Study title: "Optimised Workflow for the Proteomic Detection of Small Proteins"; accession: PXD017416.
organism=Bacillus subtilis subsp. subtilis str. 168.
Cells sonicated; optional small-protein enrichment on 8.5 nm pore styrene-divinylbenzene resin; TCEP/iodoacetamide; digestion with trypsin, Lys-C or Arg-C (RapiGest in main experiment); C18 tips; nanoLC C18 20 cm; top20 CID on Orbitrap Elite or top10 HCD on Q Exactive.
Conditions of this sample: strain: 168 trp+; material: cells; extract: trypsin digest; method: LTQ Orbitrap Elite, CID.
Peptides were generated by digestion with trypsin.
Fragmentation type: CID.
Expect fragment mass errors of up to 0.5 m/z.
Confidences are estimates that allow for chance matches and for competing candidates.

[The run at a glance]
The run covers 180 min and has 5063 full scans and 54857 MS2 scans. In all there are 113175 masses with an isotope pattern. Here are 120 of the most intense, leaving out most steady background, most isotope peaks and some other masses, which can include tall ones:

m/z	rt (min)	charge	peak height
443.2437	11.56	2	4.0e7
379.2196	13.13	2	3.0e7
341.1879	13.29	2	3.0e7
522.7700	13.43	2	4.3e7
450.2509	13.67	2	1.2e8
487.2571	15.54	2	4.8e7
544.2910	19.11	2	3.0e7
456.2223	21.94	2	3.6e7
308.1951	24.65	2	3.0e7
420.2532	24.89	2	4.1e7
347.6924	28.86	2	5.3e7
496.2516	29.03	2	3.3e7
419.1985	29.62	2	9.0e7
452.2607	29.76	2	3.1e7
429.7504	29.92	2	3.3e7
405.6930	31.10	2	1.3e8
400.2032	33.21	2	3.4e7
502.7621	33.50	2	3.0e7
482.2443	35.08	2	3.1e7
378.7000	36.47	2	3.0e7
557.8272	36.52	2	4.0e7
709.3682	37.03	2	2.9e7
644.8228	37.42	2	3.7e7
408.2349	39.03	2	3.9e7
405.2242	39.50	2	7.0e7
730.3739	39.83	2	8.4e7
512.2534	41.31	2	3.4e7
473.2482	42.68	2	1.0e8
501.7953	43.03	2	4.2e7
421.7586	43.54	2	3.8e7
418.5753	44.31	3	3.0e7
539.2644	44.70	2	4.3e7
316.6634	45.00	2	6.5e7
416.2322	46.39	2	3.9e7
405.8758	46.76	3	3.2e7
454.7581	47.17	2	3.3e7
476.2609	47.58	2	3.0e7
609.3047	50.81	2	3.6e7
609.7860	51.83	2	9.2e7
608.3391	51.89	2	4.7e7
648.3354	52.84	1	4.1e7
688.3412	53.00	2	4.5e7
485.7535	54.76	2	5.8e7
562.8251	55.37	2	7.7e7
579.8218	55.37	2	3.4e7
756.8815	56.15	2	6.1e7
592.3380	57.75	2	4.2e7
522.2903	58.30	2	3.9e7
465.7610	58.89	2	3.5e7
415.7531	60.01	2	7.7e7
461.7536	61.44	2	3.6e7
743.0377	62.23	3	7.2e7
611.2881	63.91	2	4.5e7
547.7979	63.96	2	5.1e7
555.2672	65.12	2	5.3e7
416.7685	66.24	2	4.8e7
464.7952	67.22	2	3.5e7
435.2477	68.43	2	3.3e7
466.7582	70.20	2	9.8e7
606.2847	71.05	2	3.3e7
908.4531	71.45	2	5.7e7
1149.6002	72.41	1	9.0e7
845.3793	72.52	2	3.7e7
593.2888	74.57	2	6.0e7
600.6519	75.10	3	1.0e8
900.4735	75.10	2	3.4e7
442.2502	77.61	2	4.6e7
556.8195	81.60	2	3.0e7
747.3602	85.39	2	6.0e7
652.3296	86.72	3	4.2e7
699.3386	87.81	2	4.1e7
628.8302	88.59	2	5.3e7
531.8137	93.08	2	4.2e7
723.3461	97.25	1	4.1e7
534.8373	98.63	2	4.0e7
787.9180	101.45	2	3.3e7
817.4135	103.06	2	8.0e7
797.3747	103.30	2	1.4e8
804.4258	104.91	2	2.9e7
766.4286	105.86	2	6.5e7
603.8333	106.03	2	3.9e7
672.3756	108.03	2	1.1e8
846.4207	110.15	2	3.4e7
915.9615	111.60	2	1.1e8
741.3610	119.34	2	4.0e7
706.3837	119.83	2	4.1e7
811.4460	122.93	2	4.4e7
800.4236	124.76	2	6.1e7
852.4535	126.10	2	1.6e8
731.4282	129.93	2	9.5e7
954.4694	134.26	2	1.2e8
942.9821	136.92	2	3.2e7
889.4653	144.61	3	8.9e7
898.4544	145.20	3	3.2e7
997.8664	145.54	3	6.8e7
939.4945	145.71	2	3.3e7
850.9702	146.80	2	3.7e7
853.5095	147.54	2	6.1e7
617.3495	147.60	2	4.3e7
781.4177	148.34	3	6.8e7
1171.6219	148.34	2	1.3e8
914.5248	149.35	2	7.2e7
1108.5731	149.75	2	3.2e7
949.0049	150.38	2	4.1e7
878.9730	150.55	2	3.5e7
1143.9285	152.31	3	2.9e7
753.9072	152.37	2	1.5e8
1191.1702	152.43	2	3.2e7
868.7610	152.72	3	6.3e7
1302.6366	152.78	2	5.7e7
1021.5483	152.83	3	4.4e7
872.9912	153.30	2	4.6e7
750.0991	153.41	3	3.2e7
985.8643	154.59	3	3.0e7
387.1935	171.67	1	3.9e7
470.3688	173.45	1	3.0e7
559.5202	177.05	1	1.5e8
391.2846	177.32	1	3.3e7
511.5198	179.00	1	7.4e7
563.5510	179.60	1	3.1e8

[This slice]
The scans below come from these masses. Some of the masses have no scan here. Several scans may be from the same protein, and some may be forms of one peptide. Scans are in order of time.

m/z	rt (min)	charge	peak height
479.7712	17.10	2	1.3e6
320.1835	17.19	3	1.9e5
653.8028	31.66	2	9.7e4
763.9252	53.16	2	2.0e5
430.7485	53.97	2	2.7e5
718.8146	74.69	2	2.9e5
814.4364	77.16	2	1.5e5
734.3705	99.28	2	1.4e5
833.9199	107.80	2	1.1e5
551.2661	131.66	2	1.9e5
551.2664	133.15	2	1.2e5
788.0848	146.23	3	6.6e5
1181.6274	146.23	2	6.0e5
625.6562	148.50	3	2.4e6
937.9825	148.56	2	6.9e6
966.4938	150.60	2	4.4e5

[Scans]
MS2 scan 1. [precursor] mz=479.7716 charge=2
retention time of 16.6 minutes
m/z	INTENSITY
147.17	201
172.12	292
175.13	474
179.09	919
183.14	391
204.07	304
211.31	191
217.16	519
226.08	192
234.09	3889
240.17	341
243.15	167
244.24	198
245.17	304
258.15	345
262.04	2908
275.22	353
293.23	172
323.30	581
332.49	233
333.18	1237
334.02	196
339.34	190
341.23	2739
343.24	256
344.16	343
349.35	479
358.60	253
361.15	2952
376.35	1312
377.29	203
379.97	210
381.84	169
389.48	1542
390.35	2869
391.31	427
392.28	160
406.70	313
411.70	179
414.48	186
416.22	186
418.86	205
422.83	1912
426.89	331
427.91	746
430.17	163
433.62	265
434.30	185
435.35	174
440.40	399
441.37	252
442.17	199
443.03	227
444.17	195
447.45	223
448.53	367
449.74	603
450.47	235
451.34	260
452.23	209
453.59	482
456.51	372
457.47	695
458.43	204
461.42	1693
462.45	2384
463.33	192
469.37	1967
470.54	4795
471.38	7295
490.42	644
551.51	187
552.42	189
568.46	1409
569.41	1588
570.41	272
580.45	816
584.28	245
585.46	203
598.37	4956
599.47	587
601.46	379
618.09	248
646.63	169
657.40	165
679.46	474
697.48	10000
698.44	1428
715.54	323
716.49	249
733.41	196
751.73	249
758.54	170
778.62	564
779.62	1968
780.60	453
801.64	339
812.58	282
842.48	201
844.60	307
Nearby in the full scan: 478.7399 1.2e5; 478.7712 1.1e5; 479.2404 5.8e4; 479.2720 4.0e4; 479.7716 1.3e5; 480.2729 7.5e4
Matched peaks:
- y1 +K, 147.17
- y3 +PP, 341.23
- y4 +K, 469.37
- y5 +E, 598.37
- y6 +V, 697.48
- y7 +F, 844.60
- y7^2+, 422.83
- b2 +NF, 262.04
- b3 +V, 361.15
- b7, 812.58
- y5-H2O, 580.45
- y6-H2O, 679.46
- b2-NH3, 245.17
- b3-H2O, 343.24
- b3-NH3, 344.16
- a2, 234.09
- a3, 333.18
- precursor-H2O^2+, 470.54
- y5 isotope, 599.47
- y6 isotope, 698.44
Best candidate: NFVEKPPK
Posterior probability: 0.99
Not ruled out: none found
From: UTP--glucose-1-phosphate uridylyltransferase (gtaB, Q05852)

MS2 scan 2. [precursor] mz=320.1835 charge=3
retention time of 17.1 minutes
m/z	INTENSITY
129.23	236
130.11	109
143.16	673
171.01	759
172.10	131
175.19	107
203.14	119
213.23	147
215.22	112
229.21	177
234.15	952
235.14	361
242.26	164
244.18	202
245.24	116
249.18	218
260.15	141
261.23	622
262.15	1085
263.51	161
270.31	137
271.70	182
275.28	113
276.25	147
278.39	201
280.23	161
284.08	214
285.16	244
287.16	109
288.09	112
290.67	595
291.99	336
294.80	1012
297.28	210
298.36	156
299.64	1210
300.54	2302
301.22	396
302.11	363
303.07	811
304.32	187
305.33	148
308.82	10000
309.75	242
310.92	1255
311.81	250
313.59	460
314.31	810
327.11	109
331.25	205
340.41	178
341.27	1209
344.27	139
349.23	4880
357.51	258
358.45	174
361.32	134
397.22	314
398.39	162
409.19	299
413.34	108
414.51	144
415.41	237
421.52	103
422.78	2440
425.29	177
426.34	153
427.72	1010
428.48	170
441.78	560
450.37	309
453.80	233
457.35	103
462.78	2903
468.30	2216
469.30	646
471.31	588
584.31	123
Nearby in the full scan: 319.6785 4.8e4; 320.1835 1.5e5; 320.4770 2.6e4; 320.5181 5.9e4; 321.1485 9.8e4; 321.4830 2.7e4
The same neutral mass as scan 1, at another charge and at about the same time. The peaks in common include that scan's b2, y3 and y7^2+.
Matched peaks:
- y3 +PPK, 341.27
- y5^2+ +EK, 299.64
- y6^2+ +V, 349.23
- y7^2+ +F, 422.78
- b2 +NF, 262.15
- a2, 234.15
- precursor-H2O^3+, 314.31
Best candidate: NFVEKPPK
Posterior probability: 0.98
Not ruled out: none found
From: UTP--glucose-1-phosphate uridylyltransferase (gtaB, Q05852)

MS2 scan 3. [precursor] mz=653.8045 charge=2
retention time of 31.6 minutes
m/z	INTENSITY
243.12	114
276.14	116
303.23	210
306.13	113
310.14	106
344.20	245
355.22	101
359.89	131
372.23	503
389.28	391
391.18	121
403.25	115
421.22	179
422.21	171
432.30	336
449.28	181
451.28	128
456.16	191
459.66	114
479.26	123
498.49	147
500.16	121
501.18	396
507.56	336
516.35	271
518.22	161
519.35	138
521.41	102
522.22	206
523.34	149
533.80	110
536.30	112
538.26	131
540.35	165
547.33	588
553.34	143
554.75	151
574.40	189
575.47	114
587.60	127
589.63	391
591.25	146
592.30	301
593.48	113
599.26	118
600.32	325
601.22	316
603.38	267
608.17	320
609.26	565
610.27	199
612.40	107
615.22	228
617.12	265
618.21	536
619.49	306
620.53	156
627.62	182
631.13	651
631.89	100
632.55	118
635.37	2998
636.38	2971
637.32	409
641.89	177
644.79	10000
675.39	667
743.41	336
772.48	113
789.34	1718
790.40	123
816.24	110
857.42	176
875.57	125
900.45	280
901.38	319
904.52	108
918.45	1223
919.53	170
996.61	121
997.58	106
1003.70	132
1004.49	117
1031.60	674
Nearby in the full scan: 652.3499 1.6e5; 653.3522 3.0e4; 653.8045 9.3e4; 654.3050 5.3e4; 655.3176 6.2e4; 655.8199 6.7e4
Matched peaks:
- y2 +QR, 303.23
- y3 +E, 432.30
- y4 +D, 547.33
- y5 +Q, 675.39
- y6 +N, 789.34
- y7 +E, 918.45
- y8 +I, 1031.60
- y8^2+, 516.35
- b3 +QFI, 389.28
- y7-H2O, 900.45
- y7-NH3, 901.38
- b3-NH3, 372.23
- b4-NH3, 501.18
- b6-NH3, 743.41
- precursor-H2O^2+, 644.79
- y6 isotope, 790.40
- y7 isotope, 919.53
Best candidate: QFIENQDEQR
Posterior probability: 0.99
Not ruled out: none found
From: Dynamin-like protein A (dynA, P54159)

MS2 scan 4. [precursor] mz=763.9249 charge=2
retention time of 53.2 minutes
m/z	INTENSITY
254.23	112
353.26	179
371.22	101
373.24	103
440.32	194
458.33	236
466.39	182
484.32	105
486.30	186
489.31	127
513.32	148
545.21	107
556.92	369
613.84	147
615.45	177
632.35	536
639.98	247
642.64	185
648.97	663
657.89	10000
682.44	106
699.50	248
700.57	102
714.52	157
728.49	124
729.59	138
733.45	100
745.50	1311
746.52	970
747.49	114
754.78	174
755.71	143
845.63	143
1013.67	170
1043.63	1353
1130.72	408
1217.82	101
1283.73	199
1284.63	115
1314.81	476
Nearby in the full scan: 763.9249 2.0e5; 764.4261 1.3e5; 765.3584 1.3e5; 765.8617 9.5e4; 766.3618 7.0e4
Matched peaks:
- y10, 1043.63
- y11 +S, 1130.72
- y13 +PS, 1314.81
- y13^2+, 657.89
- y4-NH3, 458.33
- y11-H2O^2+, 556.92
- y13-H2O^2+, 648.97
Best candidate: VLPSSPTPTTATINK
Posterior probability: 0.90
Not ruled out: none found
From: Dynamin-like protein A (dynA, P54159)

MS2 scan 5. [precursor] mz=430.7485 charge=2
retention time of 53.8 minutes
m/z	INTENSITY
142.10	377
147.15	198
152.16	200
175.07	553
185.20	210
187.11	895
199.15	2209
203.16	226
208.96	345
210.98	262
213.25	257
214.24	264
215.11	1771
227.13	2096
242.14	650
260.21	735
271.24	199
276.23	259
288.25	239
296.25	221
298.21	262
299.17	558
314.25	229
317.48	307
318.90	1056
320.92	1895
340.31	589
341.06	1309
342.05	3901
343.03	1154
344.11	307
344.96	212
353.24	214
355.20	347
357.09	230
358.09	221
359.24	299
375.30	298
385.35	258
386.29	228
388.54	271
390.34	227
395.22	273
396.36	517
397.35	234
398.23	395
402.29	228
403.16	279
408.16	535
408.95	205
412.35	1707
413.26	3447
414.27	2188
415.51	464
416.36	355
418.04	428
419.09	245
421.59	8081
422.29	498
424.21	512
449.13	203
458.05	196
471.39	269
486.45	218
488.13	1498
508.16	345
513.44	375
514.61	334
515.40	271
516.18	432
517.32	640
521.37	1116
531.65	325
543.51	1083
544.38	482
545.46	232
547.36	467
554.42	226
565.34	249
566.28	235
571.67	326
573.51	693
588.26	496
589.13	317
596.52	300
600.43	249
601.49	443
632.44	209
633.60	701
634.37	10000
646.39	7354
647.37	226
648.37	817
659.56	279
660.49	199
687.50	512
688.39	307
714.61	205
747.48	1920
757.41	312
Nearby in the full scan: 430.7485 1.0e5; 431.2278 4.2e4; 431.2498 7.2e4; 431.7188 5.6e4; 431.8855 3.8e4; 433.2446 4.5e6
Matched peaks:
- y1 +K, 147.15
- y2 +I, 260.21
- y4 +AW, 517.32
- y5 +E, 646.39
- y6 +T, 747.48
- b2 +IT, 215.11
- a2, 187.11
- precursor-H2O^2+, 421.59
- y5 isotope, 647.37
Best candidate: ITEAWIK
Posterior probability: 0.75
Not ruled out: none found
From: Dynamin-like protein A (dynA, P54159), if the peptide is right

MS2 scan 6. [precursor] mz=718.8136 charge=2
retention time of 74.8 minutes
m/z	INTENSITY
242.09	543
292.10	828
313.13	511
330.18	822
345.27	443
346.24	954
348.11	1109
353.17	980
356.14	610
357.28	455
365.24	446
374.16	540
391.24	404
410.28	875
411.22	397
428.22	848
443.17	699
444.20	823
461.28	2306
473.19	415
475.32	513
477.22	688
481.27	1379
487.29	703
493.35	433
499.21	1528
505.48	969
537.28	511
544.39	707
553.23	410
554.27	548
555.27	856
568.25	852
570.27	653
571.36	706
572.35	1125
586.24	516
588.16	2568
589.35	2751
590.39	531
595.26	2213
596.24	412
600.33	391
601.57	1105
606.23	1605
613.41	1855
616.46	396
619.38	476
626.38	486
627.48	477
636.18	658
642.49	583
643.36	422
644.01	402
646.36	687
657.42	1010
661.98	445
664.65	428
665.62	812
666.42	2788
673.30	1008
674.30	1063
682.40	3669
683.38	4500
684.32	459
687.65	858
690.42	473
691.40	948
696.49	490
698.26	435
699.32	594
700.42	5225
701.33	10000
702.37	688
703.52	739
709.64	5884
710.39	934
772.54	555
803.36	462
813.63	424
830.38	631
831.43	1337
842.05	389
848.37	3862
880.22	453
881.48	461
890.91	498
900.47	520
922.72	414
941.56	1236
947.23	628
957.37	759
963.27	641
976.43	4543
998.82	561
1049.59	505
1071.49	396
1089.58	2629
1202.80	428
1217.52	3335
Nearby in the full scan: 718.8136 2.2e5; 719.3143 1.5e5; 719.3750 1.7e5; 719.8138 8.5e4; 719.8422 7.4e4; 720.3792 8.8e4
Matched peaks:
- y4, 461.28
- y5 +Q, 589.35
- y7 +IE, 831.43
- y9 +EE, 1089.58
- b4, 477.22
- b5 +E, 606.23
- b7 +IE, 848.37
- b8 +Q, 976.43
- b10 +LQ, 1217.52
- y4-NH3, 444.20
- y5-H2O, 571.36
- y5-NH3, 572.35
- b5-H2O, 588.16
- b7-H2O, 830.38
- b3-H2O or y3-H2O, 330.18
- b3 or y3, 348.11
- b6-H2O or y6-NH3, 701.33
- precursor-H2O^2+, 709.64
- y5 isotope, 590.39
Best candidate: MTDEEIEQLQNS
Posterior probability: 0.98
Not ruled out: none found
From: UDP-N-acetylglucosamine 1-carboxyvinyltransferase 2 (murAB, P19670)

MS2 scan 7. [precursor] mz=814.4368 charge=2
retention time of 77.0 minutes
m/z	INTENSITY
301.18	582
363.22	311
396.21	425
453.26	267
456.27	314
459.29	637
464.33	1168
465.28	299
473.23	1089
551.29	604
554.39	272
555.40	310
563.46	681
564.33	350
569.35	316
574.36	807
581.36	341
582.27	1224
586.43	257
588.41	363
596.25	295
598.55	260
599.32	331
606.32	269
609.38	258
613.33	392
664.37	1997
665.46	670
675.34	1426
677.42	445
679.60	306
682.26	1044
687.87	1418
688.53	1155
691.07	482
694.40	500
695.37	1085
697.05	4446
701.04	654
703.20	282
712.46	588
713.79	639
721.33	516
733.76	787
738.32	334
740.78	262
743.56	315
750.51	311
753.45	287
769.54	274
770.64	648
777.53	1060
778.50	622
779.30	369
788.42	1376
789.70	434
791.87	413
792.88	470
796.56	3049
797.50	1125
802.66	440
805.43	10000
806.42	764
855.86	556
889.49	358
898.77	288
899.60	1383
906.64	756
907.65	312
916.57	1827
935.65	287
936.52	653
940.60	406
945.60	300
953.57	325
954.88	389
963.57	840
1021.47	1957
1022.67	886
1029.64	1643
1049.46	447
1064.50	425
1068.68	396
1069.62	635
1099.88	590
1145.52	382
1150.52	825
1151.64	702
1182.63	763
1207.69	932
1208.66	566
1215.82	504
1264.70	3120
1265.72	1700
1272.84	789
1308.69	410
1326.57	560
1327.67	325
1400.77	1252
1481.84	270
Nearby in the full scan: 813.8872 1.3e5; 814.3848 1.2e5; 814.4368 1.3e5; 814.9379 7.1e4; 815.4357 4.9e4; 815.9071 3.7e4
Matched peaks:
- y4, 459.29
- y5 +D, 574.36
- y6 +T, 675.34
- y7 +L, 788.42
- y8 +Q, 916.57
- y9 +I, 1029.64
- y14, 1400.77
- b7, 599.32
- b8 +I, 712.46
- b10 +QL, 953.57
- y8-NH3, 899.60
- b5-NH3, 396.21
- b6-NH3, 453.26
- b7-H2O, 581.36
- b7-NH3, 582.27
- b8-H2O, 694.40
- b8-NH3, 695.37
- b10-NH3, 936.52
- precursor-H2O^2+, 805.43
Best candidate: QVGAGGEIQLTDAIQK
Posterior probability: 0.99
Not ruled out: none found
From: UTP--glucose-1-phosphate uridylyltransferase (gtaB, Q05852)

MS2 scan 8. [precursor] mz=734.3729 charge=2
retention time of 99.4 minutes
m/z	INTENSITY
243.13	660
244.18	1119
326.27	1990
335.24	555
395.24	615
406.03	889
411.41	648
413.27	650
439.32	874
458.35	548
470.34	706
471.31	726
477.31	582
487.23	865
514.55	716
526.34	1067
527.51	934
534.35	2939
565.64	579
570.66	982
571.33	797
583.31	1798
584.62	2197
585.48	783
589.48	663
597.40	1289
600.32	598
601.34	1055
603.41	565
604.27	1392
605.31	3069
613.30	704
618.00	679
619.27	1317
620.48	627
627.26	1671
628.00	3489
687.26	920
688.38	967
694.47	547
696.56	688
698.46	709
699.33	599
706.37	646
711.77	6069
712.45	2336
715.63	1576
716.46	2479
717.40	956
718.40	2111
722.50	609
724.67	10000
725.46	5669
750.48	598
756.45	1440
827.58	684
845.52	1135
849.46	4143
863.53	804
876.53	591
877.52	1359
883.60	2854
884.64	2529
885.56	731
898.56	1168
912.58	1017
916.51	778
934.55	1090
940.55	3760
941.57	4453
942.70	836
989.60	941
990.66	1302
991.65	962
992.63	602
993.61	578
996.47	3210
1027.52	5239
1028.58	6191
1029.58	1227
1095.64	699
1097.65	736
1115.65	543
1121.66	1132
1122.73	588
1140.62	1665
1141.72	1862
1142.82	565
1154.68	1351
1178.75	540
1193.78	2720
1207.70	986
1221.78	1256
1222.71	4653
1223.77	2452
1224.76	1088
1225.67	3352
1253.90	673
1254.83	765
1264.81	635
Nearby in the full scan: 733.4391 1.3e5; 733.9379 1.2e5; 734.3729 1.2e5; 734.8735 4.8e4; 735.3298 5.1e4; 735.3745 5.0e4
Matched peaks:
- y3 +MGK, 335.24
- y5 +AA, 477.31
- y6 +G, 534.35
- y7 +A, 605.31
- y8 +I, 718.40
- y9 +M, 849.46
- y10 +F, 996.47
- y11 +T, 1097.65
- y12 +G, 1154.68
- y13 +A, 1225.67
- y13^2+, 613.30
- b2 +IE, 243.13
- b6, 619.27
- b7 +M, 750.48
- b8 +I, 863.53
- b9 +A, 934.55
- b6-H2O, 601.34
- b8-H2O, 845.52
- b9-H2O, 916.51
- b12-H2O, 1115.65
Best candidate: IEAGTFMIAGAAMGK
Posterior probability: 0.99
Not ruled out: none found
From: UDP-N-acetylglucosamine 1-carboxyvinyltransferase 2 (murAB, P19670)

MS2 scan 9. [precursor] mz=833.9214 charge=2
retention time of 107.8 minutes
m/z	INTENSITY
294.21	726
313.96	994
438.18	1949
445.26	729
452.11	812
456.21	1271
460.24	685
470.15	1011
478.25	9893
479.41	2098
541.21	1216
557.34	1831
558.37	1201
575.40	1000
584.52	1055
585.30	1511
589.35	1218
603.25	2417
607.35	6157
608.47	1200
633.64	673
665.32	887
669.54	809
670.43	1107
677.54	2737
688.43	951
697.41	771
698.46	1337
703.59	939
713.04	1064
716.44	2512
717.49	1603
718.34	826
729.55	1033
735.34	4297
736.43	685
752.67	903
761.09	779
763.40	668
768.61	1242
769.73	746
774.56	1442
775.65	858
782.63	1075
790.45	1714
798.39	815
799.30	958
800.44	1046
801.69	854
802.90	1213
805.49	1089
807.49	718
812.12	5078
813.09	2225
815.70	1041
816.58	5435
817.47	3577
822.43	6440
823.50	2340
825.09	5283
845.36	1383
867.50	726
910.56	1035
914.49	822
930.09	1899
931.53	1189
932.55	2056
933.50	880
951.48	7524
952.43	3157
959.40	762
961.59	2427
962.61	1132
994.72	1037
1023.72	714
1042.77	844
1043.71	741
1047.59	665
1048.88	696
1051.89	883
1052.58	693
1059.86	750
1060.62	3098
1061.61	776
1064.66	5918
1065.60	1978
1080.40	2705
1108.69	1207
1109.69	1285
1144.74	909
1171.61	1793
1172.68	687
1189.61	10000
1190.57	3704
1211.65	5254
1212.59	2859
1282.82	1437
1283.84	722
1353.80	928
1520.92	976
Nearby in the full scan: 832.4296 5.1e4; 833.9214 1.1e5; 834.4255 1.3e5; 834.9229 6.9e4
Matched peaks:
- y2 +FK, 294.21
- y4 +PS, 478.25
- y5 +E, 607.35
- y6 +Q, 735.34
- y7 +S, 822.43
- y8 +E, 951.48
- y9 +L, 1064.66
- y10 +F, 1211.65
- y11 +A, 1282.82
- y12 +A, 1353.80
- y12^2+, 677.54
- y13^2+ +A, 713.04
- b5, 456.21
- b6 +F, 603.25
- b7 +L, 716.44
- b8 +E, 845.36
- b9 +S, 932.55
- b10 +Q, 1060.62
- b11 +E, 1189.61
- y4-H2O, 460.24
- y5-H2O, 589.35
- y9-NH3, 1047.59
- b5-H2O, 438.18
- b6-H2O, 585.30
- b7-H2O, 698.46
- b9-H2O, 914.49
- b11-H2O, 1171.61
- a6, 575.40
- a7, 688.43
- precursor-H2O^2+, 825.09
- y4 isotope, 479.41
- y5 isotope, 608.47
- y6 isotope, 736.43
- y7 isotope, 823.50
- y8 isotope, 952.43
- b10 isotope, 1061.61
- y9 isotope, 1065.60
- b11 isotope, 1190.57
- y10 isotope, 1212.59
- y11 isotope, 1283.84
Best candidate: ELAAAFLESQEPSFK
Posterior probability: 0.99
Not ruled out: none found
From: Dynamin-like protein A (dynA, P54159)

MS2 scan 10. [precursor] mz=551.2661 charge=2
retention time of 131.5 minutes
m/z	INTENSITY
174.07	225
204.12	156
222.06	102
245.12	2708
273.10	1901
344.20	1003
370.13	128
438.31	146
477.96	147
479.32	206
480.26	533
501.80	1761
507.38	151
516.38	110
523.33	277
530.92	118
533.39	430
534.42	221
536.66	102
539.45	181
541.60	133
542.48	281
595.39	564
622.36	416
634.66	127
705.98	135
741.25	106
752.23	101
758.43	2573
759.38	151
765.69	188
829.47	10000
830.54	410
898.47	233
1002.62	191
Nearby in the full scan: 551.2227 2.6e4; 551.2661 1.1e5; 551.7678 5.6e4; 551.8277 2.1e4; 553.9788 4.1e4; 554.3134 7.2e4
Matched peaks: nothing assigned
Best candidate: no peptide assigned

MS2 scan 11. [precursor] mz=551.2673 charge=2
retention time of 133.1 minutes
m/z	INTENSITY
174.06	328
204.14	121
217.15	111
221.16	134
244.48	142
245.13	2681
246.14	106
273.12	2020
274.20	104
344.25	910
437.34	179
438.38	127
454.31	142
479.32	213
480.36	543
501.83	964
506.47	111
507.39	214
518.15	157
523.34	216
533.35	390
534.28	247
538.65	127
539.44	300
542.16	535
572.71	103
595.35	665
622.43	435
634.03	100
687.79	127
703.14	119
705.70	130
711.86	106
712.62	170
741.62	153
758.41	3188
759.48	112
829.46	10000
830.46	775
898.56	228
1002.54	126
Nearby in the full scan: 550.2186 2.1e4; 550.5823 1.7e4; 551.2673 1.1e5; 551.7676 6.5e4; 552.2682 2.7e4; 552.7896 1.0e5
Matched peaks: nothing assigned
Best candidate: unassigned

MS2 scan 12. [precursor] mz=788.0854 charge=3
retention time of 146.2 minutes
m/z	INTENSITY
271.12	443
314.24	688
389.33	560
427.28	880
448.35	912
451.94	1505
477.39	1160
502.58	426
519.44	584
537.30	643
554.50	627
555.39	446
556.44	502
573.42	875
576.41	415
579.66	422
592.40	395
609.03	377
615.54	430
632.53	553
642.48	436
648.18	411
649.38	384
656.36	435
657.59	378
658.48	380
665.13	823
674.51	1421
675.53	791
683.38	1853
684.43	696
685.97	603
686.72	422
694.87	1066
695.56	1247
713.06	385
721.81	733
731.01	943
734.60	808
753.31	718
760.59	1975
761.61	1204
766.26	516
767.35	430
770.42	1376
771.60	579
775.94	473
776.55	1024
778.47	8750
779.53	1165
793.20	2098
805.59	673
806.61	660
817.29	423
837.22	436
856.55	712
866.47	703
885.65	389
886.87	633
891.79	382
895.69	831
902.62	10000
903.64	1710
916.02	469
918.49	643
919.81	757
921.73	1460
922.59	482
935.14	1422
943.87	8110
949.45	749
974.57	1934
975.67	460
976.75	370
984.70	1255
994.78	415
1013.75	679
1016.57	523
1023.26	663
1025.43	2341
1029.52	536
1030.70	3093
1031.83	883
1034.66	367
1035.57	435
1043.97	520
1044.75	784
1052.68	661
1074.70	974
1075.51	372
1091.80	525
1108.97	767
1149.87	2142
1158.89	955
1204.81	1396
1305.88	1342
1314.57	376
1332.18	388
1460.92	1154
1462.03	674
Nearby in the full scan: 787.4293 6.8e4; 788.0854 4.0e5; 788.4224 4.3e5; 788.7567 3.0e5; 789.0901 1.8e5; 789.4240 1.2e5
Matched peaks:
- y3 +LTR, 389.33
- y4 +L, 502.58
- y5 +A, 573.42
- y6 +T, 674.51
- y7 +M, 805.59
- y8 +P, 902.62
- y8^2+, 451.94
- y9 +Q, 1030.70
- y14^2+, 793.20
- y17^2+ +PGF, 943.87
- y18^2+ +Y, 1025.43
- y19^2+ +V, 1074.70
- b3 +TLV, 314.24
- b4 +Y, 477.39
- b7 +PGF, 778.47
- b11, 1204.81
- b13 +QQ, 1460.92
- b13^2+, 731.01
- b16^2+ +PMT, 895.69
- b7-H2O, 760.59
- b14-H2O^2+, 770.42
- y6 isotope, 675.53
- b7-H2O isotope, 761.61
- y8 isotope, 903.64
- y9 isotope, 1031.83
- b13 isotope, 1462.03
Best candidate: TLVYPGFPTDLQQPMTALLTR
Posterior probability: 0.99
Not ruled out: none found
From: UDP-N-acetylglucosamine 1-carboxyvinyltransferase 2 (murAB, P19670)

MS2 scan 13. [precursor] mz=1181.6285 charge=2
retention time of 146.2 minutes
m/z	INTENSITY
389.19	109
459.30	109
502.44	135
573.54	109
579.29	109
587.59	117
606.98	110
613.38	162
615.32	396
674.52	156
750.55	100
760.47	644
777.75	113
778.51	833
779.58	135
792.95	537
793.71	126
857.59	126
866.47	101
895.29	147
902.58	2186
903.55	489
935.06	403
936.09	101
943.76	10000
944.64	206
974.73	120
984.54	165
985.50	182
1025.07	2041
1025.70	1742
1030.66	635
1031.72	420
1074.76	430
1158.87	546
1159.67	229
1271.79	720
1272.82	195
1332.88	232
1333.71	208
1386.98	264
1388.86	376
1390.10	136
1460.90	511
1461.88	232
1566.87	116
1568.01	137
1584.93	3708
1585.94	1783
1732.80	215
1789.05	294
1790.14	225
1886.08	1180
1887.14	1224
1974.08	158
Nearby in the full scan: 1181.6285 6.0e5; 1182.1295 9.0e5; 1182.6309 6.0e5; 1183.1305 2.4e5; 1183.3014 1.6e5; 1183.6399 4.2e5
The same neutral mass as scan 12, in a different charge state and at about the same time. Recurring here: that scan's y5, y6, y8, y9, y14^2+, y17^2+, y18^2+ and y19^2+.
Matched peaks:
- y4, 502.44
- y5 +A, 573.54
- y6 +T, 674.52
- y8 +PM, 902.58
- y9 +Q, 1030.66
- y10 +Q, 1158.87
- y11 +L, 1271.79
- y12 +D, 1386.98
- y14 +PT, 1584.93
- y14^2+, 792.95
- y16 +GF, 1789.05
- y17 +P, 1886.08
- y17^2+, 943.76
- y18^2+ +Y, 1025.07
- y19^2+ +V, 1074.76
- b7, 778.51
- b12, 1332.88
- b13 +Q, 1460.90
- b18, 1974.08
- y14-H2O, 1566.87
- b4-H2O, 459.30
- b6-H2O, 613.38
- b7-H2O, 760.47
- b8-H2O, 857.59
- b7 isotope, 779.58
- y8 isotope, 903.55
- y9 isotope, 1031.72
- y11 isotope, 1272.82
- b12 isotope, 1333.71
- b13 isotope, 1461.88
- y14 isotope, 1585.94
- y16 isotope, 1790.14
- y17 isotope, 1887.14
Best candidate: TLVYPGFPTDLQQPMTALLTR
Posterior probability: 0.99
Not ruled out: none found
From: UDP-N-acetylglucosamine 1-carboxyvinyltransferase 2 (murAB, P19670)

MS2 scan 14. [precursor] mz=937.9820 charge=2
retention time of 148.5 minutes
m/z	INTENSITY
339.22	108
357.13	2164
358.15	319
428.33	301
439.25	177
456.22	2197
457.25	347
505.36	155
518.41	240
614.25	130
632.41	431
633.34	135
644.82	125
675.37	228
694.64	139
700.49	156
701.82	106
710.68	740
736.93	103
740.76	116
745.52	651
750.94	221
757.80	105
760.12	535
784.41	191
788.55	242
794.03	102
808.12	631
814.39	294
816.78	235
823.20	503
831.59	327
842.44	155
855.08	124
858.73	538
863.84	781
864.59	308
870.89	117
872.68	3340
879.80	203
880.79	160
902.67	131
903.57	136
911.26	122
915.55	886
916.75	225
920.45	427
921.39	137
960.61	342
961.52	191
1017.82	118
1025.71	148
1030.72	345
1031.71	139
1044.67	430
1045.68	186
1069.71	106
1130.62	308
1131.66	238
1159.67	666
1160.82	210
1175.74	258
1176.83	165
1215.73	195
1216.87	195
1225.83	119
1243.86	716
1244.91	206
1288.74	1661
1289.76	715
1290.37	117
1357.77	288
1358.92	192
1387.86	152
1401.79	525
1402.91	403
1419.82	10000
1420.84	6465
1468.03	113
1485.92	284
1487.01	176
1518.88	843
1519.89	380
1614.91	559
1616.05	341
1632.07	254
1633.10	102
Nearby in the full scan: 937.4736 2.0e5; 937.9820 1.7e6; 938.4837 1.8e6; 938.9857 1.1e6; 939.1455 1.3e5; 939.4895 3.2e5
Matched peaks:
- y4, 518.41
- y5 +N, 632.41
- y6 +L, 745.52
- y7 +L, 858.73
- y8 +G, 915.55
- y9 +E, 1044.67
- y10 +M, 1175.74
- y12 +PF, 1419.82
- y12^2+, 710.68
- y13 +V, 1518.88
- y13^2+, 760.12
- y14 +L, 1632.07
- b3 +DQL, 357.13
- b4 +V, 456.22
- b7 +PFM, 831.59
- b8 +E, 960.61
- b10 +GL, 1130.62
- b11 +L, 1243.86
- b12 +N, 1357.77
- b13 +K, 1485.92
- b15^2+ +EE, 872.68
- y12-H2O, 1401.79
- b7-NH3, 814.39
- a4, 428.33
- b3 isotope, 358.15
- b4 isotope, 457.25
- y5 isotope, 633.34
- b8 isotope, 961.52
- y9 isotope, 1045.68
- b10 isotope, 1131.66
- y10 isotope, 1176.83
- b11 isotope, 1244.91
- b12 isotope, 1358.92
- y12-H2O isotope, 1402.91
- y12 isotope, 1420.84
- b13 isotope, 1487.01
- y13 isotope, 1519.89
- y14 isotope, 1633.10
Best candidate: DQLVPFMEGLLNKEEI
Posterior probability: 0.99
Not ruled out: none found
From: UTP--glucose-1-phosphate uridylyltransferase (gtaB, Q05852)

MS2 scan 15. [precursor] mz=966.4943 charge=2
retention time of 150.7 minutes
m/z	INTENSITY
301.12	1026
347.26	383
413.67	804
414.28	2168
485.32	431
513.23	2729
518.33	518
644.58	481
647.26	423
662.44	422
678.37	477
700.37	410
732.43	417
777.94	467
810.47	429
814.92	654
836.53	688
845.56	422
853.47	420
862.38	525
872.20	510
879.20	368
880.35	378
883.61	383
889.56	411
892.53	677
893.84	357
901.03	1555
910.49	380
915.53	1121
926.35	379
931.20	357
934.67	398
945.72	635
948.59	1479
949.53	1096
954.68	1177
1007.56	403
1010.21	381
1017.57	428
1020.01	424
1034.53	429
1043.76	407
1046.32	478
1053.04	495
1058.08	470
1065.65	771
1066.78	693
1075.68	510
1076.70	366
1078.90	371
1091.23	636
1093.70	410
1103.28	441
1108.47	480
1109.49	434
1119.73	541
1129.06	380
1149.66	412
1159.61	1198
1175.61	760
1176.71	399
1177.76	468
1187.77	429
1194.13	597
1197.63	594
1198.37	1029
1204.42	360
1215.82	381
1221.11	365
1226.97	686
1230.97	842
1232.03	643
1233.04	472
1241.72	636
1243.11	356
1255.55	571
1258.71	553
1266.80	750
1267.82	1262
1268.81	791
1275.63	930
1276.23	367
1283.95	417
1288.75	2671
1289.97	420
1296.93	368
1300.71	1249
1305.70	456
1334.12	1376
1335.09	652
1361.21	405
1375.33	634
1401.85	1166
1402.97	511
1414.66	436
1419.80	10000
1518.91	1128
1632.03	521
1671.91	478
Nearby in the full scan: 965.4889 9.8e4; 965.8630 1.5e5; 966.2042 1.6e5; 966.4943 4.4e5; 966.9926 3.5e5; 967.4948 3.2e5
Compared with scan 14, the neutral mass is about 57.02 Da heavier. The peaks in common include scan 14's y4, y8, y10, y12 and y13. Shifted by that mass: that scan's b3 to 414.28, b4 to 513.23, b8 to 1017.57, b11 to 1300.71, b12 to 1414.66.
Matched peaks:
- y4, 518.33
- y8, 915.53
- y10 +ME, 1175.61
- y12 +PF, 1419.80
- y13 +V, 1518.91
- b2 +[+57.0215]-DQ, 301.12
- b3 +L, 414.28
- b4 +V, 513.23
- b8, 1017.57
- b11 +GLL, 1300.71
- b12 +N, 1414.66
- b14 +KE, 1671.91
- b15^2+ +E, 901.03
- y11-NH3, 1305.70
- a4, 485.32
- a10, 1159.61
- y10 isotope, 1176.71
Best candidate: [+57.0215]-DQLVPFMEGLLNKEEI
Posterior probability: 0.90
Not ruled out: none found
From: UTP--glucose-1-phosphate uridylyltransferase (gtaB, Q05852)

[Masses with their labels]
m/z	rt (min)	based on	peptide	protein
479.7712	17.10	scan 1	NFVEKPPK	gtaB
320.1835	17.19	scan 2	NFVEKPPK	gtaB
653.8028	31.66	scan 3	QFIENQDEQR	dynA
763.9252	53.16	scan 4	VLPSSPTPTTATINK	dynA
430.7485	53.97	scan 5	ITEAWIK (uncertain)	dynA, if the peptide is right
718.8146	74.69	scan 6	MTDEEIEQLQNS	murAB
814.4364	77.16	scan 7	QVGAGGEIQLTDAIQK	gtaB
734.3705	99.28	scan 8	IEAGTFMIAGAAMGK	murAB
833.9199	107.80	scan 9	ELAAAFLESQEPSFK	dynA
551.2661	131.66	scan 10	unlabelled	-
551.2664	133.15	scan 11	unlabelled	-
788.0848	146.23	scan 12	TLVYPGFPTDLQQPMTALLTR	murAB
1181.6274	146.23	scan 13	TLVYPGFPTDLQQPMTALLTR	murAB
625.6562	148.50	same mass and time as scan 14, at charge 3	DQLVPFMEGLLNKEEI	gtaB
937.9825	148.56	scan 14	DQLVPFMEGLLNKEEI	gtaB
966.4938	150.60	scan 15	[+57.0215]-DQLVPFMEGLLNKEEI	gtaB

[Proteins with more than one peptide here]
- Scans 1, 2, 7, 14 and 15: 3 peptides of UTP--glucose-1-phosphate uridylyltransferase (gtaB, Q05852). These scans cover residues 187-194, 221-236 and 277-292 of its 292 residues.
- Scans 3, 4 and 9: 3 peptides of Dynamin-like protein A (dynA, P54159). These scans cover residues 19-28, 346-360 and 637-651 of its 1193 residues. Scan 5 may belong here too.
- Scans 6, 8, 12 and 13: 3 peptides of UDP-N-acetylglucosamine 1-carboxyvinyltransferase 2 (murAB, P19670). These scans cover residues 233-247, 296-316 and 418-429 of its 429 residues.